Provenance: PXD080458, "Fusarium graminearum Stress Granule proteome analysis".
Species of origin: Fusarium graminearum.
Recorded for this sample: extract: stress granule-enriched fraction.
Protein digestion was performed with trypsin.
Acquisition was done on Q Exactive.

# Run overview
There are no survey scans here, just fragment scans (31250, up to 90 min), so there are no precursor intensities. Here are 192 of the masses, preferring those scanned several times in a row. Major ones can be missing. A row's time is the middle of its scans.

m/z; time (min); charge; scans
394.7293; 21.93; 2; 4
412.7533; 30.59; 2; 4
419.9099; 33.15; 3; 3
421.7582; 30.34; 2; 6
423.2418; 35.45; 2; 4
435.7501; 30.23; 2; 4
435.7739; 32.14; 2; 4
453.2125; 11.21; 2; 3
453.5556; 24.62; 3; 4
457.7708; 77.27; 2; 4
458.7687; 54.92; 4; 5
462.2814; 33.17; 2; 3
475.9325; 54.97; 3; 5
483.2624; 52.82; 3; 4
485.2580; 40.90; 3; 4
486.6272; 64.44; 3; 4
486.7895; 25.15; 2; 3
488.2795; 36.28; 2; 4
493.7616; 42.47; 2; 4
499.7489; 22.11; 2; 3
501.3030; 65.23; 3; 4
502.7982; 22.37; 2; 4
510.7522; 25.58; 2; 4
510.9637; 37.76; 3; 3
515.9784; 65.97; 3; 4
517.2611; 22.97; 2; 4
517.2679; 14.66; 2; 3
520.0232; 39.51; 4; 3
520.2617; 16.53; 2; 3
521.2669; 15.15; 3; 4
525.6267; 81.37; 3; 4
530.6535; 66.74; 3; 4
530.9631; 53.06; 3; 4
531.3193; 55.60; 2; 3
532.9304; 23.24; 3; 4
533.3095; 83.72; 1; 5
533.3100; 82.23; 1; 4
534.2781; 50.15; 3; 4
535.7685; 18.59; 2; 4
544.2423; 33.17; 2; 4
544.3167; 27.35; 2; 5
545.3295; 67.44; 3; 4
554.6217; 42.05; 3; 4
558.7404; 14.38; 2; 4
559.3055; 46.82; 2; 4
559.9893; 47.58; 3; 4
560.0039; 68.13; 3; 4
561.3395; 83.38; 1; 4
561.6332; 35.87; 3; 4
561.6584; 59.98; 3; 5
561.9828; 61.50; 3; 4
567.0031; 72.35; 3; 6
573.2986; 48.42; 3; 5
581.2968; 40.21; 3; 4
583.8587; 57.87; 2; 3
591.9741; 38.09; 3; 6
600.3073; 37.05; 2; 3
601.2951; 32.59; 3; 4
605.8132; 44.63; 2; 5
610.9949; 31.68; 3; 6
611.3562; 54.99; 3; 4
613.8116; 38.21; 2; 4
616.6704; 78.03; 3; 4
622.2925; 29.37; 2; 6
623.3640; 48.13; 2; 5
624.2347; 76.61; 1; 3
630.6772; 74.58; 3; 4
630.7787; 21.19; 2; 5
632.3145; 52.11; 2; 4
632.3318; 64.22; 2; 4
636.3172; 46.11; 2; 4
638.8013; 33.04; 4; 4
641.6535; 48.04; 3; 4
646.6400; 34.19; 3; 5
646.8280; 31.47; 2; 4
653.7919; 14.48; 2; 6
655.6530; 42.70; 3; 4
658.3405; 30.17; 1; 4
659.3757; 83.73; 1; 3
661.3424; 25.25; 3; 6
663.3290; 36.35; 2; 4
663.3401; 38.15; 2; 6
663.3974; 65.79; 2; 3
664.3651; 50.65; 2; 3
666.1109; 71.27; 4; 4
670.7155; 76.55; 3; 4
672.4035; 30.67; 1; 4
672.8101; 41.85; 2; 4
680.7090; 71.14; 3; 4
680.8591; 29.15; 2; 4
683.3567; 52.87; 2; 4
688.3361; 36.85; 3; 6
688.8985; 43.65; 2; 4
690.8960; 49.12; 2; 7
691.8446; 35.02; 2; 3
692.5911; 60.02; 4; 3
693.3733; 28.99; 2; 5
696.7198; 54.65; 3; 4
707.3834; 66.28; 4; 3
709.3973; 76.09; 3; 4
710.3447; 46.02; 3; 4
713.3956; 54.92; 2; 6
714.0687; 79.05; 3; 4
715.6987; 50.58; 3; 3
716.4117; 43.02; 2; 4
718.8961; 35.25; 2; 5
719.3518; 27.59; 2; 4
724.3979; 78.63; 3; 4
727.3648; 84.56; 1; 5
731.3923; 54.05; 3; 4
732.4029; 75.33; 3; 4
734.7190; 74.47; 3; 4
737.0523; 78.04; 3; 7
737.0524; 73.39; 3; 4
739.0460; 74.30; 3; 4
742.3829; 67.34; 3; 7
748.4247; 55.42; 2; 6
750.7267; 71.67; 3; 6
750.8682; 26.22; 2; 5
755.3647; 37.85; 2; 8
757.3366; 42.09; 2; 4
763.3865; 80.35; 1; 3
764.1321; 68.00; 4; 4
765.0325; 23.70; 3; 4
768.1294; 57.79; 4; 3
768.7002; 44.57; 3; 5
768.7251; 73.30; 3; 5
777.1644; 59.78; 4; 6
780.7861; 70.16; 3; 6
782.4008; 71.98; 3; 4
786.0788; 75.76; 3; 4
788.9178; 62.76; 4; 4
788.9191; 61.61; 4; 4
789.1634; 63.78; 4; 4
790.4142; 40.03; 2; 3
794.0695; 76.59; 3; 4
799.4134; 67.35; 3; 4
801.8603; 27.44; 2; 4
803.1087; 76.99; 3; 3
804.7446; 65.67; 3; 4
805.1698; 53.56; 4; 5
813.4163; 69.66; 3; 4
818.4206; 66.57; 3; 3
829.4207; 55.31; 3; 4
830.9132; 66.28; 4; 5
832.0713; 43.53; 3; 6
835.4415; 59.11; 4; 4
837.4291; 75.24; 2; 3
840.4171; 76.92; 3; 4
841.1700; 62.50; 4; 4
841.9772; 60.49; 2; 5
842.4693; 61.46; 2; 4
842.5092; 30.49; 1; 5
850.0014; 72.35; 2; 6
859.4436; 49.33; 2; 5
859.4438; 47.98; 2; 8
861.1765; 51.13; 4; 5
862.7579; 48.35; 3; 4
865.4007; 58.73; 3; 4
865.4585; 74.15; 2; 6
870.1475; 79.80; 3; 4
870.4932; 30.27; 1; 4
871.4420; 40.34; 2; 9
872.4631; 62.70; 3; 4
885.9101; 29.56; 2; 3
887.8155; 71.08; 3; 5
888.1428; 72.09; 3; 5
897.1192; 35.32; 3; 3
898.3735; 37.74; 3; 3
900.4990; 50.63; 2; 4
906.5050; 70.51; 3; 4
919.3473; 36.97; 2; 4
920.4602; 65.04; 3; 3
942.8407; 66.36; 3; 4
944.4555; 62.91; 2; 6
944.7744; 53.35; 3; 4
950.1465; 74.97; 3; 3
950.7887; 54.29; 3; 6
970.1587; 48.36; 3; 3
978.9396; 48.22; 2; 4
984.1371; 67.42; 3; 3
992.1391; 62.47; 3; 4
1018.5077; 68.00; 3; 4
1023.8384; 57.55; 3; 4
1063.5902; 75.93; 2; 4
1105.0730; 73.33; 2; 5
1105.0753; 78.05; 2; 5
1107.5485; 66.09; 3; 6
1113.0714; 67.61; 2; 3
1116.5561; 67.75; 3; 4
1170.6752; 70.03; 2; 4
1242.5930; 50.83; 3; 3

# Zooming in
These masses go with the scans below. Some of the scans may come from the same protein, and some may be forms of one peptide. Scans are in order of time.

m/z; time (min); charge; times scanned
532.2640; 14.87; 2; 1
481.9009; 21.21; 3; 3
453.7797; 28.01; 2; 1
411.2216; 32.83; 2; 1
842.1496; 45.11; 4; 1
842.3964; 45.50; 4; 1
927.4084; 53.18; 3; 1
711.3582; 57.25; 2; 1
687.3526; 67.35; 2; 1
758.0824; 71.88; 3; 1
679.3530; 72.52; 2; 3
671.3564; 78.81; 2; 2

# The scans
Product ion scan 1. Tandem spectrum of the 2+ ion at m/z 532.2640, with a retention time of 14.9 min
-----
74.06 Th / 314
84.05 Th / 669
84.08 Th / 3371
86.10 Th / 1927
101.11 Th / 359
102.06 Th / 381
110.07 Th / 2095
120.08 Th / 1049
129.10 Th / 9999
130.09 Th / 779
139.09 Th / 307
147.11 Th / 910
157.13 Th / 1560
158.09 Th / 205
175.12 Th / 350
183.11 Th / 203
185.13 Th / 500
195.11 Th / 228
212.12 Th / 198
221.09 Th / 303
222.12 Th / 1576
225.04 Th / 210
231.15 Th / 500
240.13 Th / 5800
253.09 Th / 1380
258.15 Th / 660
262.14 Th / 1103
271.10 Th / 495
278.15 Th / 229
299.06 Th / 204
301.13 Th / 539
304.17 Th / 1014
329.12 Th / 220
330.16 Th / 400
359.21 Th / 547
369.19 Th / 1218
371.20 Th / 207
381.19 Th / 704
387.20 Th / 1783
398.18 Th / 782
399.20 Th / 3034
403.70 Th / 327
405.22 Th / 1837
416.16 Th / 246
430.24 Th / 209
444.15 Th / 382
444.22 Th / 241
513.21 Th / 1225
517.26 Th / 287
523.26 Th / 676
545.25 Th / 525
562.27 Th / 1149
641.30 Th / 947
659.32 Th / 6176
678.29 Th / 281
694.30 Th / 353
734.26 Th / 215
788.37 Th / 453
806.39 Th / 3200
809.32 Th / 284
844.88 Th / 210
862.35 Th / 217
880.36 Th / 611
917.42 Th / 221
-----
Assigned peaks: 147.11 y1 +K, 262.14 y2 +D, 399.20 y3 +H, 562.27 y4 +Y, 659.32 y5 +P, 330.16 y5++, 806.39 y6 +F, 403.70 y6++, 258.15 b2 +EK, 405.22 b3 +F, 917.42 b7, 129.10 y1-H2O, 130.09 y1-NH3, 381.19 y3-H2O, 641.30 y5-H2O, 788.37 y6-H2O, 240.13 b2-H2O, 387.20 b3-H2O, 102.06 a1, 523.26 precursor-H2O++, 253.09 internal-HD, 301.13 internal-YH, 398.18 internal-PYH, 416.16 internal-YHD, 513.21 internal-PYHD, 545.25 internal-FPYH, 84.05 immonium E-H2O, 84.08 immonium K-NH3, 101.11 immonium K, 110.07 immonium H, 120.08 immonium F
Candidate: EKFPYHDK, very strong, 99%
Protein: Phosphoglycerate mutase family protein (FUG_LOCUS585, A0A2H3FLA1, Gibberella zeae)

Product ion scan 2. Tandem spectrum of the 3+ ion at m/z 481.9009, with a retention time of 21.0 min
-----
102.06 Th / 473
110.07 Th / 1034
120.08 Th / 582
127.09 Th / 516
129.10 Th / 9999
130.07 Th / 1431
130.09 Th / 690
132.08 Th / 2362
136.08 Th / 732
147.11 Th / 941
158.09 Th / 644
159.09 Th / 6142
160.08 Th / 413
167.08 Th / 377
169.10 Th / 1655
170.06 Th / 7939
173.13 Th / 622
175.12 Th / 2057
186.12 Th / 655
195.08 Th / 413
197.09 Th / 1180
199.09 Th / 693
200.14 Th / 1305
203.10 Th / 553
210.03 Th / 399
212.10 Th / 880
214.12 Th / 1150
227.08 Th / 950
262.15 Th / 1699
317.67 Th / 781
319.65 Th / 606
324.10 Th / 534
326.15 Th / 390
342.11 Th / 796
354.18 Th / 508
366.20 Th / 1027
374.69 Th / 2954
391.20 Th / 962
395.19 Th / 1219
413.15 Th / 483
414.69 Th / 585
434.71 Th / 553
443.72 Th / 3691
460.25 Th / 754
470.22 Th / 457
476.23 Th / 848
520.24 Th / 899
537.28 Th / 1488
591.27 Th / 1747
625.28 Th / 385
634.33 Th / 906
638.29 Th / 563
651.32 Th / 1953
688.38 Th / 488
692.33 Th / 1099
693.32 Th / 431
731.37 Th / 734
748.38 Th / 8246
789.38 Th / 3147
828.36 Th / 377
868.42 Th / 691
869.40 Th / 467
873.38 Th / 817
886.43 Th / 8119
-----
Assigned peaks: 175.12 y1 +R, 262.15 y2 +S, 391.20 y3 +E, 520.24 y4 +E, 591.27 y5 +A, 692.33 y6 +T, 789.38 y7 +P, 395.19 y7++, 886.43 y8 +P, 443.72 y8++, 158.09 y1-NH3, 868.42 y8-H2O, 869.40 y8-NH3, 434.71 y8-H2O++, 638.29 b6-NH3, 319.65 b6-NH3++, 476.23 precursor-NH3+++, 625.28 internal-PPTAEE, 102.06 immonium E, 159.09 immonium W
Candidate: WGDAKPPTAEESR, very strong, 99%
Protein: Phosphoglycerate mutase family protein (FUG_LOCUS585, A0A2H3FLA1, Gibberella zeae)

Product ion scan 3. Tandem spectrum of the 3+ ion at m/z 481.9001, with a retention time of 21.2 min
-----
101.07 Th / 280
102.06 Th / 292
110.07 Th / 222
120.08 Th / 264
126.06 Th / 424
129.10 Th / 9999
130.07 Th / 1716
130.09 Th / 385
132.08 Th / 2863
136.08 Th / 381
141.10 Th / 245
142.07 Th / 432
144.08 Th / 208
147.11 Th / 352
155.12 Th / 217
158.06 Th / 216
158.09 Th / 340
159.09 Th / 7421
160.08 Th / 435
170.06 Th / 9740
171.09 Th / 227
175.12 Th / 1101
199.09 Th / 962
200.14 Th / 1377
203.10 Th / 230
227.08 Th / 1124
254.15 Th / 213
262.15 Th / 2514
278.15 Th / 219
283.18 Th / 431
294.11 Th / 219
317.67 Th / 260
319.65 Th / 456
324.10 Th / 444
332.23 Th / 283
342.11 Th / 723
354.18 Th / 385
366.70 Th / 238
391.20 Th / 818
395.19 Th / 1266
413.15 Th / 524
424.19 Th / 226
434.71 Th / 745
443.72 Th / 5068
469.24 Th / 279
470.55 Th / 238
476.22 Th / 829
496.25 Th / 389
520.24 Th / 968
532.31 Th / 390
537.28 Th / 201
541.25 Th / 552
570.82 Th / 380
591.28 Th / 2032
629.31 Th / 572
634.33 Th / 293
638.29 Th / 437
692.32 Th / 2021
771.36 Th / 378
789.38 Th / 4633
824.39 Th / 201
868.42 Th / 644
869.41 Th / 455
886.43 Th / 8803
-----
The same precursor as scan 2 and at about the same time. Recurring here: scan 2's y3, y4, y5, y6, y7, y7++, y8 and y8++.
Assigned peaks: 175.12 y1 +R, 262.15 y2 +S, 391.20 y3 +E, 520.24 y4 +E, 591.28 y5 +A, 692.32 y6 +T, 789.38 y7 +P, 395.19 y7++, 886.43 y8 +P, 443.72 y8++, 629.31 y12++, 158.09 y1-NH3, 771.36 y7-H2O, 868.42 y8-H2O, 434.71 y8-H2O++, 541.25 b5-NH3, 638.29 b6-NH3, 319.65 b6-NH3++, 476.22 precursor-NH3+++, 200.14 internal-AK, 102.06 immonium E, 159.09 immonium W
Candidate: WGDAKPPTAEESR, very strong, 99%
Protein: Phosphoglycerate mutase family protein (FUG_LOCUS585, A0A2H3FLA1, Gibberella zeae)

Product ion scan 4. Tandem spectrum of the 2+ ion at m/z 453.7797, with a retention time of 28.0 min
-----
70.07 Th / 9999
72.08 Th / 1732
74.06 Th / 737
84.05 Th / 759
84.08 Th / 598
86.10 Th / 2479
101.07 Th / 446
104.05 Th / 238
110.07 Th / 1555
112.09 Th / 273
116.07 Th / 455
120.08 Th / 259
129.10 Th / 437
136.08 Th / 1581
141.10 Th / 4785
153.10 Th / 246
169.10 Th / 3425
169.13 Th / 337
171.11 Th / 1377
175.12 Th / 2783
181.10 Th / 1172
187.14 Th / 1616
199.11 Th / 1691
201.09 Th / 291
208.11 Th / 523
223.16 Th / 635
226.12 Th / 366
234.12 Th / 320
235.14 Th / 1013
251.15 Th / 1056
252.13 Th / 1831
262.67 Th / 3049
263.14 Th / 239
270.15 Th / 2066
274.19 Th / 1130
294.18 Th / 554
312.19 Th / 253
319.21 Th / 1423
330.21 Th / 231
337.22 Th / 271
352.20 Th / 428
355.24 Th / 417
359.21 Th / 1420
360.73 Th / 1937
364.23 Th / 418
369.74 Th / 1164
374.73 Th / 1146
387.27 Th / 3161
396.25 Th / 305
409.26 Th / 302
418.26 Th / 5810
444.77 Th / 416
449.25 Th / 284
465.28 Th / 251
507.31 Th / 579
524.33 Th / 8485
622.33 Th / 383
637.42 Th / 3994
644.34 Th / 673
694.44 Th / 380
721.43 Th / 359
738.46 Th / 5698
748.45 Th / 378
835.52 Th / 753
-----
Assigned peaks: 175.12 y1 +R, 274.19 y2 +V, 387.27 y3 +L, 524.33 y4 +H, 262.67 y4++, 637.42 y5 +I, 319.21 y5++, 738.46 y6 +T, 369.74 y6++, 835.52 y7 +P, 418.26 y7++, 169.10 b2 +AP, 270.15 b3 +T, 507.31 y4-NH3, 721.43 y6-NH3, 360.73 y6-H2O++, 409.26 y7-H2O++, 252.13 b3-H2O, 141.10 a2, 444.77 precursor-H2O++, 171.11 internal-PT-CO, 181.10 internal-PT-H2O, 199.11 internal-PT, 223.16 internal-IH-CO, 251.15 internal-IH, 294.18 internal-PTI-H2O, 312.19 internal-PTI, 352.20 internal-TIH, 364.23 internal-IHL, 449.25 internal-PTIH, 465.28 internal-TIHL, 70.07 immonium P, 72.08 immonium V, 74.06 immonium T, 86.10 immonium L/I, 110.07 immonium H, 112.09 immonium R-NH3
Candidate: APTIHLVR, very strong, 99%
Protein: Phosphoglycerate mutase family protein (FUG_LOCUS585, A0A2H3FLA1, Gibberella zeae)

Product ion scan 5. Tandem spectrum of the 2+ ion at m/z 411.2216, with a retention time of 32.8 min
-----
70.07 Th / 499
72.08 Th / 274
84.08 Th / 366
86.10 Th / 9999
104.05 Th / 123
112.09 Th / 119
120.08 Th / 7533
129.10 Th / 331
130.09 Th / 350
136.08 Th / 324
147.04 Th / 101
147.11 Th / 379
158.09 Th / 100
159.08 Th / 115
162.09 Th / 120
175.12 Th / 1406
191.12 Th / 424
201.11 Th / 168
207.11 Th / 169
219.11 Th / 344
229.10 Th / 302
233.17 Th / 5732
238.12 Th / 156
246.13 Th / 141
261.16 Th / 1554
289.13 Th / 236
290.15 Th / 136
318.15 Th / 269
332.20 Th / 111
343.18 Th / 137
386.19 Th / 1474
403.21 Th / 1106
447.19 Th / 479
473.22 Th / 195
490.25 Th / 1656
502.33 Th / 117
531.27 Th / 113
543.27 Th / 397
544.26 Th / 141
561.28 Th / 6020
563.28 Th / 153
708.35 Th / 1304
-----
Assigned peaks: 175.12 y1 +R, 403.21 y3 +PM, 490.25 y4 +S, 561.28 y5 +A, 708.35 y6 +F, 261.16 b2 +LF, 332.20 b3 +A, 158.09 y1-NH3, 289.13 y2-NH3, 386.19 y3-NH3, 473.22 y4-NH3, 543.27 y5-H2O, 544.26 y5-NH3, 233.17 a2, 159.08 internal-AS, 191.12 internal-FA-CO, 201.11 internal-PM-CO, 219.11 internal-FA, 229.10 internal-PM, 70.07 immonium P, 86.10 immonium L/I, 104.05 immonium M, 112.09 immonium R-NH3, 120.08 immonium F
Candidate: LFASPMR, very strong, 99%
Protein: Phosphoglycerate mutase family protein (FUG_LOCUS585, A0A2H3FLA1, Gibberella zeae)

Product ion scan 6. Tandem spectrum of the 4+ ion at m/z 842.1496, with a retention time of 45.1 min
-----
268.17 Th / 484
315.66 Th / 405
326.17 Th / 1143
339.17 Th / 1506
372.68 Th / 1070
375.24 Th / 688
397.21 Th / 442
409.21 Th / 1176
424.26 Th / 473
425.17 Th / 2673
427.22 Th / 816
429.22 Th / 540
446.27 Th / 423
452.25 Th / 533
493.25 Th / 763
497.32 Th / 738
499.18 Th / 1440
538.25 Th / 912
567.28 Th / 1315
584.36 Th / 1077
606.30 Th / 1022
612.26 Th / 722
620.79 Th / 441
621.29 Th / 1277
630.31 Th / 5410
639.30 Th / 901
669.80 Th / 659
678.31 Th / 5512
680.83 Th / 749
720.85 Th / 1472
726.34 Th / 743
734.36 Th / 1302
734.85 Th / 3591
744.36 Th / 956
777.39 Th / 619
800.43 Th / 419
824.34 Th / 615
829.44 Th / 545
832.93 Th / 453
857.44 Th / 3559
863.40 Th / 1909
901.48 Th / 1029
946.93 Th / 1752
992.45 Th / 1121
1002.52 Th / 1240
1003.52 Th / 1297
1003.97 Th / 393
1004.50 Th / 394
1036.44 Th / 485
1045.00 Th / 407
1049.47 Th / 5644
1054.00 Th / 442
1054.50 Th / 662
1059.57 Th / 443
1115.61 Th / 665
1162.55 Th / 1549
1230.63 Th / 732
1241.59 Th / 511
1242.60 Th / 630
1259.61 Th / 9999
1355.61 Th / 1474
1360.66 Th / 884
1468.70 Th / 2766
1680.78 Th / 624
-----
Assigned peaks: 375.24 y3 +SLR, 446.27 y4 +A, 606.30 y5 +C(+57.02), 734.36 y6 +Q, 863.40 y7 +E, 992.45 y8 +E, 1049.47 y9 +G, 1162.55 y10 +L, 1259.61 y11 +P, 1360.66 y12 +T, 680.83 y12++, 493.25 b5, 630.31 b6 +H, 315.66 b6++, 744.36 b7 +N, 372.68 b7++, 857.44 b8 +L, 429.22 b8++, 620.79 b12++, 1355.61 b13 +D, 678.31 b13++, 1468.70 b14 +I, 734.85 b14++, 1680.78 b16 +PD, 946.93 b18++ +PD, 1054.00 b20++ +LT, 1241.59 y11-H2O, 1054.50 y19-H2O++, 726.34 b7-H2O, 669.80 b13-NH3++, 1045.00 b20-H2O++, 829.44 a8, 268.17 internal-PLG, 326.17 internal-DIP, 397.21 internal-PLGE, 425.17 internal-PDPD, 427.22 internal-PDLT, 499.18 internal-PNGDD, 538.25 internal-PDPDL, 612.26 internal-PNGDDI, 639.30 internal-PDPDLT, 1242.60 y11-H2O iso1
Candidate: HAQGVHNLPNGDDIPDPDLTPLGEEQC(+57.02)ASLR, very strong, 99%
Protein: Phosphoglycerate mutase family protein (FUG_LOCUS585, A0A2H3FLA1, Gibberella zeae)

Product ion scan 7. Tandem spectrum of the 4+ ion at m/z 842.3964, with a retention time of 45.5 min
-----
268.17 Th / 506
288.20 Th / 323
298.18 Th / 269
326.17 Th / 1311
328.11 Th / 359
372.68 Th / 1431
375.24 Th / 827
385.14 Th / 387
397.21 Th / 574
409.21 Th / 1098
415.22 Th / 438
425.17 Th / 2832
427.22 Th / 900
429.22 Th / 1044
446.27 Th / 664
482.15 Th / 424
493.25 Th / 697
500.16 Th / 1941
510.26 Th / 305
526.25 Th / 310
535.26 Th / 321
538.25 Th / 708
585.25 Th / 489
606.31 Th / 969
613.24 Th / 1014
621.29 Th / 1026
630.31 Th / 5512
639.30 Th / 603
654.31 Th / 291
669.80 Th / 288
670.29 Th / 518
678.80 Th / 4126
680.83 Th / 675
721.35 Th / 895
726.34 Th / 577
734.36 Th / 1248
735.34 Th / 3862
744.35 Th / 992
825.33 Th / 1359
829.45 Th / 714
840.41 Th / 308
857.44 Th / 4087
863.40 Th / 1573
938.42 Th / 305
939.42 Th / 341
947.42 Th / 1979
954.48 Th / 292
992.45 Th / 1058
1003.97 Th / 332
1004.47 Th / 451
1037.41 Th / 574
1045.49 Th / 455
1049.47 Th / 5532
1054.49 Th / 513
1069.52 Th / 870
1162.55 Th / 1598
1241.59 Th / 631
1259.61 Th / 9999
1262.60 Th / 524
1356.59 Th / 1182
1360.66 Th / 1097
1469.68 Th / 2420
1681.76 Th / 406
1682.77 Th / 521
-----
Against scan 6, the neutral mass is about 0.99 Da heavier. The peaks in common include scan 6's y6, y7, y8, y9, y10, y11, y12 and y12++. Shifted by that mass, divided by the ion's charge: scan 6's b12++ to 621.29, b13 to 1356.59, b13++ to 678.80, b14 to 1469.68, b14++ to 735.34.
Assigned peaks: 288.20 y2 +LR, 375.24 y3 +S, 446.27 y4 +A, 606.31 y5 +C(+57.02), 734.36 y6 +Q, 863.40 y7 +E, 992.45 y8 +E, 1049.47 y9 +G, 1162.55 y10 +L, 1259.61 y11 +P, 1360.66 y12 +T, 680.83 y12++, 493.25 b5, 630.31 b6 +H, 744.35 b7 +N, 372.68 b7++, 857.44 b8 +L, 429.22 b8++, 1069.52 b10 +PN(+0.98), 535.26 b10++, 621.29 b12++ +GD, 1356.59 b13 +D, 678.80 b13++, 1469.68 b14 +I, 735.34 b14++, 1681.76 b16 +PD, 947.42 b18++ +PD, 1003.97 b19++ +L, 1054.49 b20++ +T, 1241.59 y11-H2O, 726.34 b7-H2O, 840.41 b8-NH3, 526.25 b10-H2O++, 669.80 b13-H2O++, 670.29 b13-NH3++, 938.42 b18-H2O++, 1045.49 b20-H2O++, 829.45 a8, 268.17 internal-PLG, 326.17 internal-LPN(+0.98), 328.11 internal-DPD, 385.14 internal-PN(+0.98)GD, 397.21 internal-PLGE, 425.17 internal-PDPD, 427.22 internal-PDLT, 500.16 internal-PN(+0.98)GDD, 538.25 internal-PDPDL, 613.24 internal-PN(+0.98)GDDI, 639.30 internal-PDPDLT, 654.31 internal-PLGEEQ, 1004.47 b19++ iso1, 1682.77 b16 iso1
Candidate: HAQGVHNLPN(+0.98)GDDIPDPDLTPLGEEQC(+57.02)ASLR, very strong, 98%
Protein: Phosphoglycerate mutase family protein (FUG_LOCUS585, A0A2H3FLA1, Gibberella zeae)

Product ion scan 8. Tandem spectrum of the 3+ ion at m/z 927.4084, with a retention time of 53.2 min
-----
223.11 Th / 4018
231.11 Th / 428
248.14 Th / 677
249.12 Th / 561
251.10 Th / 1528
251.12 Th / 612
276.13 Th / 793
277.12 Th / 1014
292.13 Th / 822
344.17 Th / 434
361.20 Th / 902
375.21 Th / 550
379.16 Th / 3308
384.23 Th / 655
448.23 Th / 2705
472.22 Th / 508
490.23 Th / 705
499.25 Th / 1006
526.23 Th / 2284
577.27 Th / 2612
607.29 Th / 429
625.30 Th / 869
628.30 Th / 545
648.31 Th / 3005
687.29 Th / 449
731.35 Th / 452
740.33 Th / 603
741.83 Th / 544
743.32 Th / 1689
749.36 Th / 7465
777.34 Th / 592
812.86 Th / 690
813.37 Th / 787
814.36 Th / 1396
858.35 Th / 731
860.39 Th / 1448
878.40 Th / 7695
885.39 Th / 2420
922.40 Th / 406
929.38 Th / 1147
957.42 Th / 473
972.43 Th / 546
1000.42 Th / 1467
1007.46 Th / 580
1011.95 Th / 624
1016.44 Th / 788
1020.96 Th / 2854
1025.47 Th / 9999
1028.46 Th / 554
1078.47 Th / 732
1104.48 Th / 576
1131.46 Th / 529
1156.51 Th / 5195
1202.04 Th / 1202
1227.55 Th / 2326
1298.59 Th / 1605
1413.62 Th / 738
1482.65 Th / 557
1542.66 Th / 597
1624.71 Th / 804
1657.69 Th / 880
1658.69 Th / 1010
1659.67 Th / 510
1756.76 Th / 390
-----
Assigned peaks: 361.20 y2 +WR, 448.23 y3 +S, 577.27 y4 +E, 648.31 y5 +A, 749.36 y6 +T, 878.40 y7 +E, 1025.47 y8 +F, 1156.51 y9 +M, 1227.55 y10 +A, 1298.59 y11 +A, 1413.62 y12 +D, 1542.66 y13 +E, 1657.69 y14 +D, 972.43 y17++ +TGK, 1020.96 y18++ +P, 1078.47 y19++ +D, 251.10 b2 +SY, 379.16 b3 +Q, 526.23 b4 +F, 625.30 b5 +V, 740.33 b6 +D, 1482.65 b13, 741.83 b13++, 777.34 b14++ +A, 1624.71 b15 +A, 812.86 b15++, 1016.44 b18++ +MFE, 344.17 y2-NH3, 731.35 y6-H2O, 860.39 y7-H2O, 1007.46 y8-H2O, 1011.95 y18-H2O++, 607.29 b5-H2O, 223.11 a2, 248.14 internal-QF-CO, 249.12 internal-FE-CO, 276.13 internal-QF, 277.12 internal-FE, 292.13 internal-YQ, 375.21 internal-QFV, 384.23 internal-PTGK, 490.23 internal-QFVD, 499.25 internal-PTGKD, 628.30 internal-PTGKDE, 813.37 b15++ iso1, 1658.69 y14 iso1
Candidate: SYQFVDPTGKDEDAAMFETAESWR, very strong, 99%
Protein: Phosphoglycerate mutase family protein (FUG_LOCUS585, A0A2H3FLA1, Gibberella zeae)

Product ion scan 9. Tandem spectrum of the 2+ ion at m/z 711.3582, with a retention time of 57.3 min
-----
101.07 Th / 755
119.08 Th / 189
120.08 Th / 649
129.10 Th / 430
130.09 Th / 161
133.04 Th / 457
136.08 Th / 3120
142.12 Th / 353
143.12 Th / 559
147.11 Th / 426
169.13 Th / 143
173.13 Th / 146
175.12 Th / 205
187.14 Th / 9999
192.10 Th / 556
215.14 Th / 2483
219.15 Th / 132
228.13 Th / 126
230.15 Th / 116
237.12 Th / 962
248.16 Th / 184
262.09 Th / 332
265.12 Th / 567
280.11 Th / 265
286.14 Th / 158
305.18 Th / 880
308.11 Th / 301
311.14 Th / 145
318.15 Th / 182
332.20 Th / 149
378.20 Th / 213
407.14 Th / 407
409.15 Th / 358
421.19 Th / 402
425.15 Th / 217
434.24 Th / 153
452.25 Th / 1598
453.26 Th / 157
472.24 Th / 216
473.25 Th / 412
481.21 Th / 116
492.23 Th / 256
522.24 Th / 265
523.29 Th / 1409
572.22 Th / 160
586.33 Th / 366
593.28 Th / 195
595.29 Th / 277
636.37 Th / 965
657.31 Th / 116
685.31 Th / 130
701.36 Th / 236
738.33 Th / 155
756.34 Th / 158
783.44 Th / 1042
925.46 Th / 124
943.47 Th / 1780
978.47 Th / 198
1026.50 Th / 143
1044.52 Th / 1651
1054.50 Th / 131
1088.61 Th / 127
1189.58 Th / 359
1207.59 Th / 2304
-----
Assigned peaks: 147.11 y1 +K, 248.16 y2 +T, 305.18 y3 +G, 452.25 y4 +F, 523.29 y5 +A, 636.37 y6 +L, 783.44 y7 +F, 943.47 y8 +C(+57.02), 472.24 y8++, 1044.52 y9 +T, 1207.59 y10 +Y, 215.14 b2 +TI, 378.20 b3 +Y, 129.10 y1-H2O, 130.09 y1-NH3, 230.15 y2-H2O, 434.24 y4-H2O, 925.46 y8-H2O, 1189.58 y10-H2O, 595.29 y10-H2O++, 187.14 a2, 237.12 internal-YT-CO, 262.09 internal-TC(+57.02), 265.12 internal-YT, 280.11 internal-C(+57.02)F-CO, 308.11 internal-C(+57.02)F, 332.20 internal-FLA, 407.14 internal-YTC(+57.02)-H2O, 409.15 internal-TC(+57.02)F, 421.19 internal-C(+57.02)FL, 425.15 internal-YTC(+57.02), 492.23 internal-C(+57.02)FLA, 522.24 internal-TC(+57.02)FL, 572.22 internal-YTC(+57.02)F, 120.08 immonium F, 133.04 immonium C(cam), 136.08 immonium Y
Candidate: TIYTC(+57.02)FLAFGTK, very strong, 99%
Protein: Phosphoglycerate mutase family protein (FUG_LOCUS585, A0A2H3FLA1, Gibberella zeae)

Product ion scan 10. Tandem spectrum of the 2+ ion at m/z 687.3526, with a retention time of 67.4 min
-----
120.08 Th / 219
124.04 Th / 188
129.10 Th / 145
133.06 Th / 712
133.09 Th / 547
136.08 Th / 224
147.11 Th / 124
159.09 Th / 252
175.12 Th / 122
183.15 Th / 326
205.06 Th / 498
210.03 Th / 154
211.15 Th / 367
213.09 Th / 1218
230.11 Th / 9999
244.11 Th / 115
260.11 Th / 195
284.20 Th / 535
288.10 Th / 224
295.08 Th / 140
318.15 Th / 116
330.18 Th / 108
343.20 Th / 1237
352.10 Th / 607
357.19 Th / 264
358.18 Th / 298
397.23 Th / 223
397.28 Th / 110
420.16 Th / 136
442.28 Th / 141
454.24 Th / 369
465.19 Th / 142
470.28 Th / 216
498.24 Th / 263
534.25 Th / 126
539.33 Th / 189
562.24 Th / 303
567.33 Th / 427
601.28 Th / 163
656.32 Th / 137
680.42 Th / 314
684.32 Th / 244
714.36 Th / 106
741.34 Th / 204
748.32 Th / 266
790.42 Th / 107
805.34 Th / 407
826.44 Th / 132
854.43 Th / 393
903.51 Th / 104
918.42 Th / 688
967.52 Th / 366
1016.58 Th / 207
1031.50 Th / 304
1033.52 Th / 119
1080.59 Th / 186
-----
Assigned peaks: 133.06 y1 +N, 230.11 y2 +P, 343.20 y3 +L, 205.06 b2 +GM(+15.99), 352.10 b3 +M(+15.99), 562.24 b5 +PI, 748.32 b6 +W, 805.34 b7 +G, 918.42 b8 +I, 1031.50 b9 +I, 213.09 y2-NH3, 288.10 b3-CH4SO, 498.24 b5-CH4SO, 684.32 b6-CH4SO, 741.34 b7-CH4SO, 854.43 b8-CH4SO, 1080.59 b10-CH4SO, 534.25 a5, 183.15 internal-PI-CO, 211.15 internal-PI, 244.11 internal-WG, 284.20 internal-GII, 295.08 internal-M(+15.99)M(+15.99), 357.19 internal-IWG, 358.18 internal-M(+15.99)PI, 397.23 internal-PIW, 454.24 internal-PIWG, 470.28 internal-IWGI, 567.33 internal-PIWGI, 680.42 internal-PIWGII, 159.09 immonium W
Candidate: GM(+15.99)M(+15.99)PIWGIILPN, very strong, 99%
Protein: Phosphoglycerate mutase family protein (FUG_LOCUS585, A0A2H3FLA1, Gibberella zeae)

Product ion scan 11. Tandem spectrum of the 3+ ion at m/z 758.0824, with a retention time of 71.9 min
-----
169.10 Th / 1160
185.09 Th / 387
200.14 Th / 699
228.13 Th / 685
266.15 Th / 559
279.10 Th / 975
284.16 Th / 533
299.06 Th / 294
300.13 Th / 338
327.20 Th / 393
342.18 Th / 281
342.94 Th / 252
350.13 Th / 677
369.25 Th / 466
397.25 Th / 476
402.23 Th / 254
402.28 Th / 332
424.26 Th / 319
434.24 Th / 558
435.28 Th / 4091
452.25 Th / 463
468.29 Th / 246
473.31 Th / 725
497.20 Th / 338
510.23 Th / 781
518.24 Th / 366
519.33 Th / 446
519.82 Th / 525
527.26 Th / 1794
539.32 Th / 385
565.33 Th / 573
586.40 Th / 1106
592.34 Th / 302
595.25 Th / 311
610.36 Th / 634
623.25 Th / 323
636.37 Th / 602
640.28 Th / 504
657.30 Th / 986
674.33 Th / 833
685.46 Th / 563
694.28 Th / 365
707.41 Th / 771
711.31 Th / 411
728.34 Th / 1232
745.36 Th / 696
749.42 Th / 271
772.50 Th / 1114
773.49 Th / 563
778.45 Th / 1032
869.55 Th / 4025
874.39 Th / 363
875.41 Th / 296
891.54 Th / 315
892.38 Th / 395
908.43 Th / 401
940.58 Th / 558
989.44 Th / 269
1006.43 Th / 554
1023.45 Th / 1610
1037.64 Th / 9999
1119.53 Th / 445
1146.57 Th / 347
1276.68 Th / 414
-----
Assigned peaks: 402.28 y4, 473.31 y5 +A, 586.40 y6 +I, 685.46 y7 +V, 772.50 y8 +S, 869.55 y9 +P, 435.28 y9++, 940.58 y10 +A, 1037.64 y11 +P, 519.33 y11++, 228.13 b2 +NL, 342.18 b3 +N, 527.26 b5 +NA, 674.33 b6 +F, 745.36 b7 +A, 908.43 b8 +Y, 1023.45 b9 +D, 510.23 b5-NH3, 657.30 b6-NH3, 728.34 b7-NH3, 1006.43 b9-NH3, 1119.53 b10-NH3, 200.14 a2, 169.10 internal-PA, 185.09 internal-PS, 266.15 internal-PAP, 279.10 internal-YD, 284.16 internal-PSV, 300.13 internal-NNA, 327.20 internal-IAAA, 350.13 internal-AYD, 397.25 internal-PSVI, 452.25 internal-PAPSV, 468.29 internal-PSVIA, 497.20 internal-FAYD, 539.32 internal-PSVIAA, 565.33 internal-PAPSVI, 519.82 y11++ iso1
Candidate: NLNNAFAYDLVPAPSVIAAALK, very strong, 99%
Protein: Cytochrome c oxidase subunit 6, mitochondrial (FUG_LOCUS421423, A0A2H3HBZ9, Gibberella zeae)

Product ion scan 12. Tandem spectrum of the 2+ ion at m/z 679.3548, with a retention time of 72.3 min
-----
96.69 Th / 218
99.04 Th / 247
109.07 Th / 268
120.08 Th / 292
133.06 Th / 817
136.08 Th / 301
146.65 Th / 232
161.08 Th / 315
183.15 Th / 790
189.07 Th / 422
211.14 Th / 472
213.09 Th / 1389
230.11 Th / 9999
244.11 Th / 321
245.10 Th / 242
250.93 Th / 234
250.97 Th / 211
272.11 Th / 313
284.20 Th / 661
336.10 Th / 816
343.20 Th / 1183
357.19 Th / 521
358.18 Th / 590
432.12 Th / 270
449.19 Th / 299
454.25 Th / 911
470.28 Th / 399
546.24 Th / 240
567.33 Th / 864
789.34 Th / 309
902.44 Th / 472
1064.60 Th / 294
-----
Compared with scan 10, the neutral mass is about 16.00 Da lighter. Shared peaks include that scan's y1, y2 and y3. Shifted by that mass: that scan's b2 to 189.07, b3 to 336.10, b5 to 546.24, b7 to 789.34, b8 to 902.44.
Assigned peaks: 133.06 y1 +N, 230.11 y2 +P, 343.20 y3 +L, 189.07 b2 +GM, 336.10 b3 +M(+15.99), 546.24 b5 +PI, 789.34 b7 +WG, 902.44 b8 +I, 213.09 y2-NH3, 272.11 b3-CH4SO, 1064.60 b10-CH4SO, 161.08 a2, 183.15 internal-PI-CO, 211.14 internal-PI, 244.11 internal-WG, 245.10 internal-M(+15.99)P, 284.20 internal-GII, 357.19 internal-IWG, 358.18 internal-M(+15.99)PI, 454.25 internal-PIWG, 470.28 internal-IWGI, 567.33 internal-PIWGI
Candidate: GMM(+15.99)PIWGIILPN, strong, 90%; GM(+15.99)MPIWGIILPN, very weak, 5%
Protein: Phosphoglycerate mutase family protein (FUG_LOCUS585, A0A2H3FLA1, Gibberella zeae)

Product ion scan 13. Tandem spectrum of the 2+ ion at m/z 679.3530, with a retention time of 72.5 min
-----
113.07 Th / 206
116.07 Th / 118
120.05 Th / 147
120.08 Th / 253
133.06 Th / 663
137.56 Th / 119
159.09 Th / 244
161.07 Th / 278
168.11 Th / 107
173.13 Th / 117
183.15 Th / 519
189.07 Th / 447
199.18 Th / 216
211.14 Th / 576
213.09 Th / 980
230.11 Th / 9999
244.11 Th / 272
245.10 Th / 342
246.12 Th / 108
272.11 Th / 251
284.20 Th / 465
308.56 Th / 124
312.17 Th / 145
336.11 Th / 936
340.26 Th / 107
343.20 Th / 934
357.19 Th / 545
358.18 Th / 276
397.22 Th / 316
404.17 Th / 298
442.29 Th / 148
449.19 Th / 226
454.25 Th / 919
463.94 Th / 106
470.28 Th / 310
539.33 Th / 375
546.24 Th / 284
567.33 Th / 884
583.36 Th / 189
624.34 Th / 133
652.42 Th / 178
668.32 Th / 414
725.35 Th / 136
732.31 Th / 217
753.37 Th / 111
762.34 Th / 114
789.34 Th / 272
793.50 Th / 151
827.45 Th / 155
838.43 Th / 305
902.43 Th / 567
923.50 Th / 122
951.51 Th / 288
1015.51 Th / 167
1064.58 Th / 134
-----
The same precursor as scan 12 and at about the same time. Shared peaks include scan 12's b2, b3, b5, b7, b8, y1, y2 and y3.
Assigned peaks: 133.06 y1 +N, 230.11 y2 +P, 343.20 y3 +L, 189.07 b2 +GM, 336.11 b3 +M(+15.99), 546.24 b5 +PI, 789.34 b7 +WG, 902.43 b8 +I, 1015.51 b9 +I, 213.09 y2-NH3, 272.11 b3-CH4SO, 668.32 b6-CH4SO, 725.35 b7-CH4SO, 838.43 b8-CH4SO, 951.51 b9-CH4SO, 161.07 a2, 183.15 internal-PI-CO, 211.14 internal-PI, 244.11 internal-WG, 245.10 internal-M(+15.99)P, 284.20 internal-GII, 340.26 internal-IIL, 357.19 internal-IWG, 358.18 internal-M(+15.99)PI, 397.22 internal-PIW, 454.25 internal-PIWG, 470.28 internal-IWGI, 567.33 internal-PIWGI, 159.09 immonium W
Candidate: GMM(+15.99)PIWGIILPN, strong, 90%; GM(+15.99)MPIWGIILPN, very weak, 5%
Protein: Phosphoglycerate mutase family protein (FUG_LOCUS585, A0A2H3FLA1, Gibberella zeae)

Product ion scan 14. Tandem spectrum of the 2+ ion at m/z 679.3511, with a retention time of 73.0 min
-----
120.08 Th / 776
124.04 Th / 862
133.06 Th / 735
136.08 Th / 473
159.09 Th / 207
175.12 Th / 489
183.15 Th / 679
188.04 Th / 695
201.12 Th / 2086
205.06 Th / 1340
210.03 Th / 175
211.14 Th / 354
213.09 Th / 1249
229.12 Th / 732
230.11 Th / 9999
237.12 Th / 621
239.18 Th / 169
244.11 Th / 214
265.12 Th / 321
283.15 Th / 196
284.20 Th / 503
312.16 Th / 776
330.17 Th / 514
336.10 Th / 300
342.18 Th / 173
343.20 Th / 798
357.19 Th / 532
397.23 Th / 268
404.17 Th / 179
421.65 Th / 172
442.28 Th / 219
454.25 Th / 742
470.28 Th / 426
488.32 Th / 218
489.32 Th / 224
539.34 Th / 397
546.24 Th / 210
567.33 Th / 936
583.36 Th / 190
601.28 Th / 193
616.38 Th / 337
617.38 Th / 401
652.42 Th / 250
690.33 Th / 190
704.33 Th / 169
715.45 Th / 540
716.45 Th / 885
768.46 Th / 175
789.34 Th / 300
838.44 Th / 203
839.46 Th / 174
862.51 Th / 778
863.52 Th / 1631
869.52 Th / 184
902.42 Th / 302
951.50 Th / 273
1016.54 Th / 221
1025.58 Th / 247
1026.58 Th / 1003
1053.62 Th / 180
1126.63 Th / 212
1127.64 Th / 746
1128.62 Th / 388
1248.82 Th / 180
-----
The same precursor as scan 13 and at about the same time. A modification may sit on another residue here, which would move the fragments between the two sites. Shared peaks include scan 13's b3, b5, b7, b8, y1, y2 and y3.
Assigned peaks: 133.06 y1 +N, 230.11 y2 +P, 343.20 y3 +L, 205.06 b2 +GM(+15.99), 336.10 b3 +M, 546.24 b5 +PI, 789.34 b7 +WG, 902.42 b8 +I, 213.09 y2-NH3, 284.20 internal-GII, 342.18 internal-MPI, 357.19 internal-IWG, 397.23 internal-PIW, 454.25 internal-PIWG, 470.28 internal-IWGI, 567.33 internal-PIWGI, 159.09 immonium W
Candidate: GM(+15.99)MPIWGIILPN, very strong, 98%
Protein: Phosphoglycerate mutase family protein (FUG_LOCUS585, A0A2H3FLA1, Gibberella zeae)
Probably co-isolated: DITYFVQSLLR (2+, m/z 677.87): 175.12 y1, 229.12 b2, 330.17 b3, 488.32 y4, 616.38 y5, 715.45 y6, 862.51 y7, 1025.58 y8, 1126.63 y9

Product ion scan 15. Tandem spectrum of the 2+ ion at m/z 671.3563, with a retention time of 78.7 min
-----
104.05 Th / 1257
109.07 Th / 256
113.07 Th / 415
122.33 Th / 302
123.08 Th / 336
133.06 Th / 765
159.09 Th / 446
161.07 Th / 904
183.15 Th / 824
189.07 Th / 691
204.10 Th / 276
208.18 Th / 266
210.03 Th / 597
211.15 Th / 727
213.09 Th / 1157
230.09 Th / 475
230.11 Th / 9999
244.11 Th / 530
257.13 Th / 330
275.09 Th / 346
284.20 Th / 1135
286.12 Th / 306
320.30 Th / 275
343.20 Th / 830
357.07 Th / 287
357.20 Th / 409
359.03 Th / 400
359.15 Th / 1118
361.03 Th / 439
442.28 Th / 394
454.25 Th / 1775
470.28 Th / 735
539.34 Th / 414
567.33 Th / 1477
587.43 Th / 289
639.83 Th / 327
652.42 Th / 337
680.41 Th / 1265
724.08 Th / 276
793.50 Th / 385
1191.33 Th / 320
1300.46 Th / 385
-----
Against scan 14, this peptide measures about 15.99 Da lighter. Shared peaks include scan 14's y1, y2 and y3. Shifted by that mass: scan 14's b2 to 189.07.
Assigned peaks: 133.06 y1 +N, 230.11 y2 +P, 343.20 y3 +L, 189.07 b2 +GM, 213.09 y2-NH3, 161.07 a2, 183.15 internal-PI-CO, 211.15 internal-PI, 244.11 internal-WG, 284.20 internal-GII, 454.25 internal-PIWG, 470.28 internal-IWGI, 567.33 internal-PIWGI, 680.41 internal-PIWGII, 104.05 immonium M, 159.09 immonium W
Candidate: GMMPIWGIILPN, strong, 90%
Protein: Phosphoglycerate mutase family protein (FUG_LOCUS585, A0A2H3FLA1, Gibberella zeae)

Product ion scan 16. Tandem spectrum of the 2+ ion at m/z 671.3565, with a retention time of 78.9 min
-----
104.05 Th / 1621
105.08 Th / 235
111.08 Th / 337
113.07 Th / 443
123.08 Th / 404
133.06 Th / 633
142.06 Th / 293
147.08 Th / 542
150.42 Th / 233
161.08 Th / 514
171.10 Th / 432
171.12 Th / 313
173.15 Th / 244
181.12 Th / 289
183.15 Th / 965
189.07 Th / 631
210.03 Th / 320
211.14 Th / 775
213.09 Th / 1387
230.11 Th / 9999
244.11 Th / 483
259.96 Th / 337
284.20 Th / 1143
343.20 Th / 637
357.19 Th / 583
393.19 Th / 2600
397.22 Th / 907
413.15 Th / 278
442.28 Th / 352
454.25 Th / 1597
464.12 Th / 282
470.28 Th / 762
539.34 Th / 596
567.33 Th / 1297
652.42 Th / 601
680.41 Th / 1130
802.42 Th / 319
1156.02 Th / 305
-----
The same precursor as scan 15 and at about the same time. Recurring here: scan 15's b2, y1, y2 and y3.
Assigned peaks: 133.06 y1 +N, 230.11 y2 +P, 343.20 y3 +L, 189.07 b2 +GM, 213.09 y2-NH3, 161.08 a2, 183.15 internal-PI-CO, 211.14 internal-PI, 244.11 internal-WG, 284.20 internal-GII, 357.19 internal-IWG, 397.22 internal-PIW, 454.25 internal-PIWG, 470.28 internal-IWGI, 680.41 internal-PIWGII, 104.05 immonium M
Candidate: GMMPIWGIILPN, strong, 90%
Protein: Phosphoglycerate mutase family protein (FUG_LOCUS585, A0A2H3FLA1, Gibberella zeae)

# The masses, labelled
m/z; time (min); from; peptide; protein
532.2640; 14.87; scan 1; EKFPYHDK; Phosphoglycerate mutase family protein (A0A2H3FLA1)
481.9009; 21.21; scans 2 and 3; WGDAKPPTAEESR; Phosphoglycerate mutase family protein (A0A2H3FLA1)
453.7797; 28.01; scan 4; APTIHLVR; Phosphoglycerate mutase family protein (A0A2H3FLA1)
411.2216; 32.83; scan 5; LFASPMR; Phosphoglycerate mutase family protein (A0A2H3FLA1)
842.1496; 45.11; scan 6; HAQGVHNLPNGDDIPDPDLTPLGEEQC(+57.02)ASLR; Phosphoglycerate mutase family protein (A0A2H3FLA1)
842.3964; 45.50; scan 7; HAQGVHNLPN(+0.98)GDDIPDPDLTPLGEEQC(+57.02)ASLR; Phosphoglycerate mutase family protein (A0A2H3FLA1)
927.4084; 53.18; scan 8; SYQFVDPTGKDEDAAMFETAESWR; Phosphoglycerate mutase family protein (A0A2H3FLA1)
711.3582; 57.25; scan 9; TIYTC(+57.02)FLAFGTK; Phosphoglycerate mutase family protein (A0A2H3FLA1)
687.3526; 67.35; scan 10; GM(+15.99)M(+15.99)PIWGIILPN; Phosphoglycerate mutase family protein (A0A2H3FLA1)
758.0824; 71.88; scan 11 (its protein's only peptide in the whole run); NLNNAFAYDLVPAPSVIAAALK; Cytochrome c oxidase subunit 6, mitochondrial (A0A2H3HBZ9) (rests on one peptide)
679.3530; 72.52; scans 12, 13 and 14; GM(+15.99)MPIWGIILPN; Phosphoglycerate mutase family protein (A0A2H3FLA1)
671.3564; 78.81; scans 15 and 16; GMMPIWGIILPN; Phosphoglycerate mutase family protein (A0A2H3FLA1)

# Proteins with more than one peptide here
- Scans 1, 2, 3, 4, 5, 6, 7, 8, 9, 10, 12, 13, 14, 15 and 16: 8 peptides of Phosphoglycerate mutase family protein (FUG_LOCUS585, A0A2H3FLA1, Gibberella zeae). These scans cover residues 2-48, 52-58, 60-71, 187-210, 213-225 and 234-245 of its 245 residues.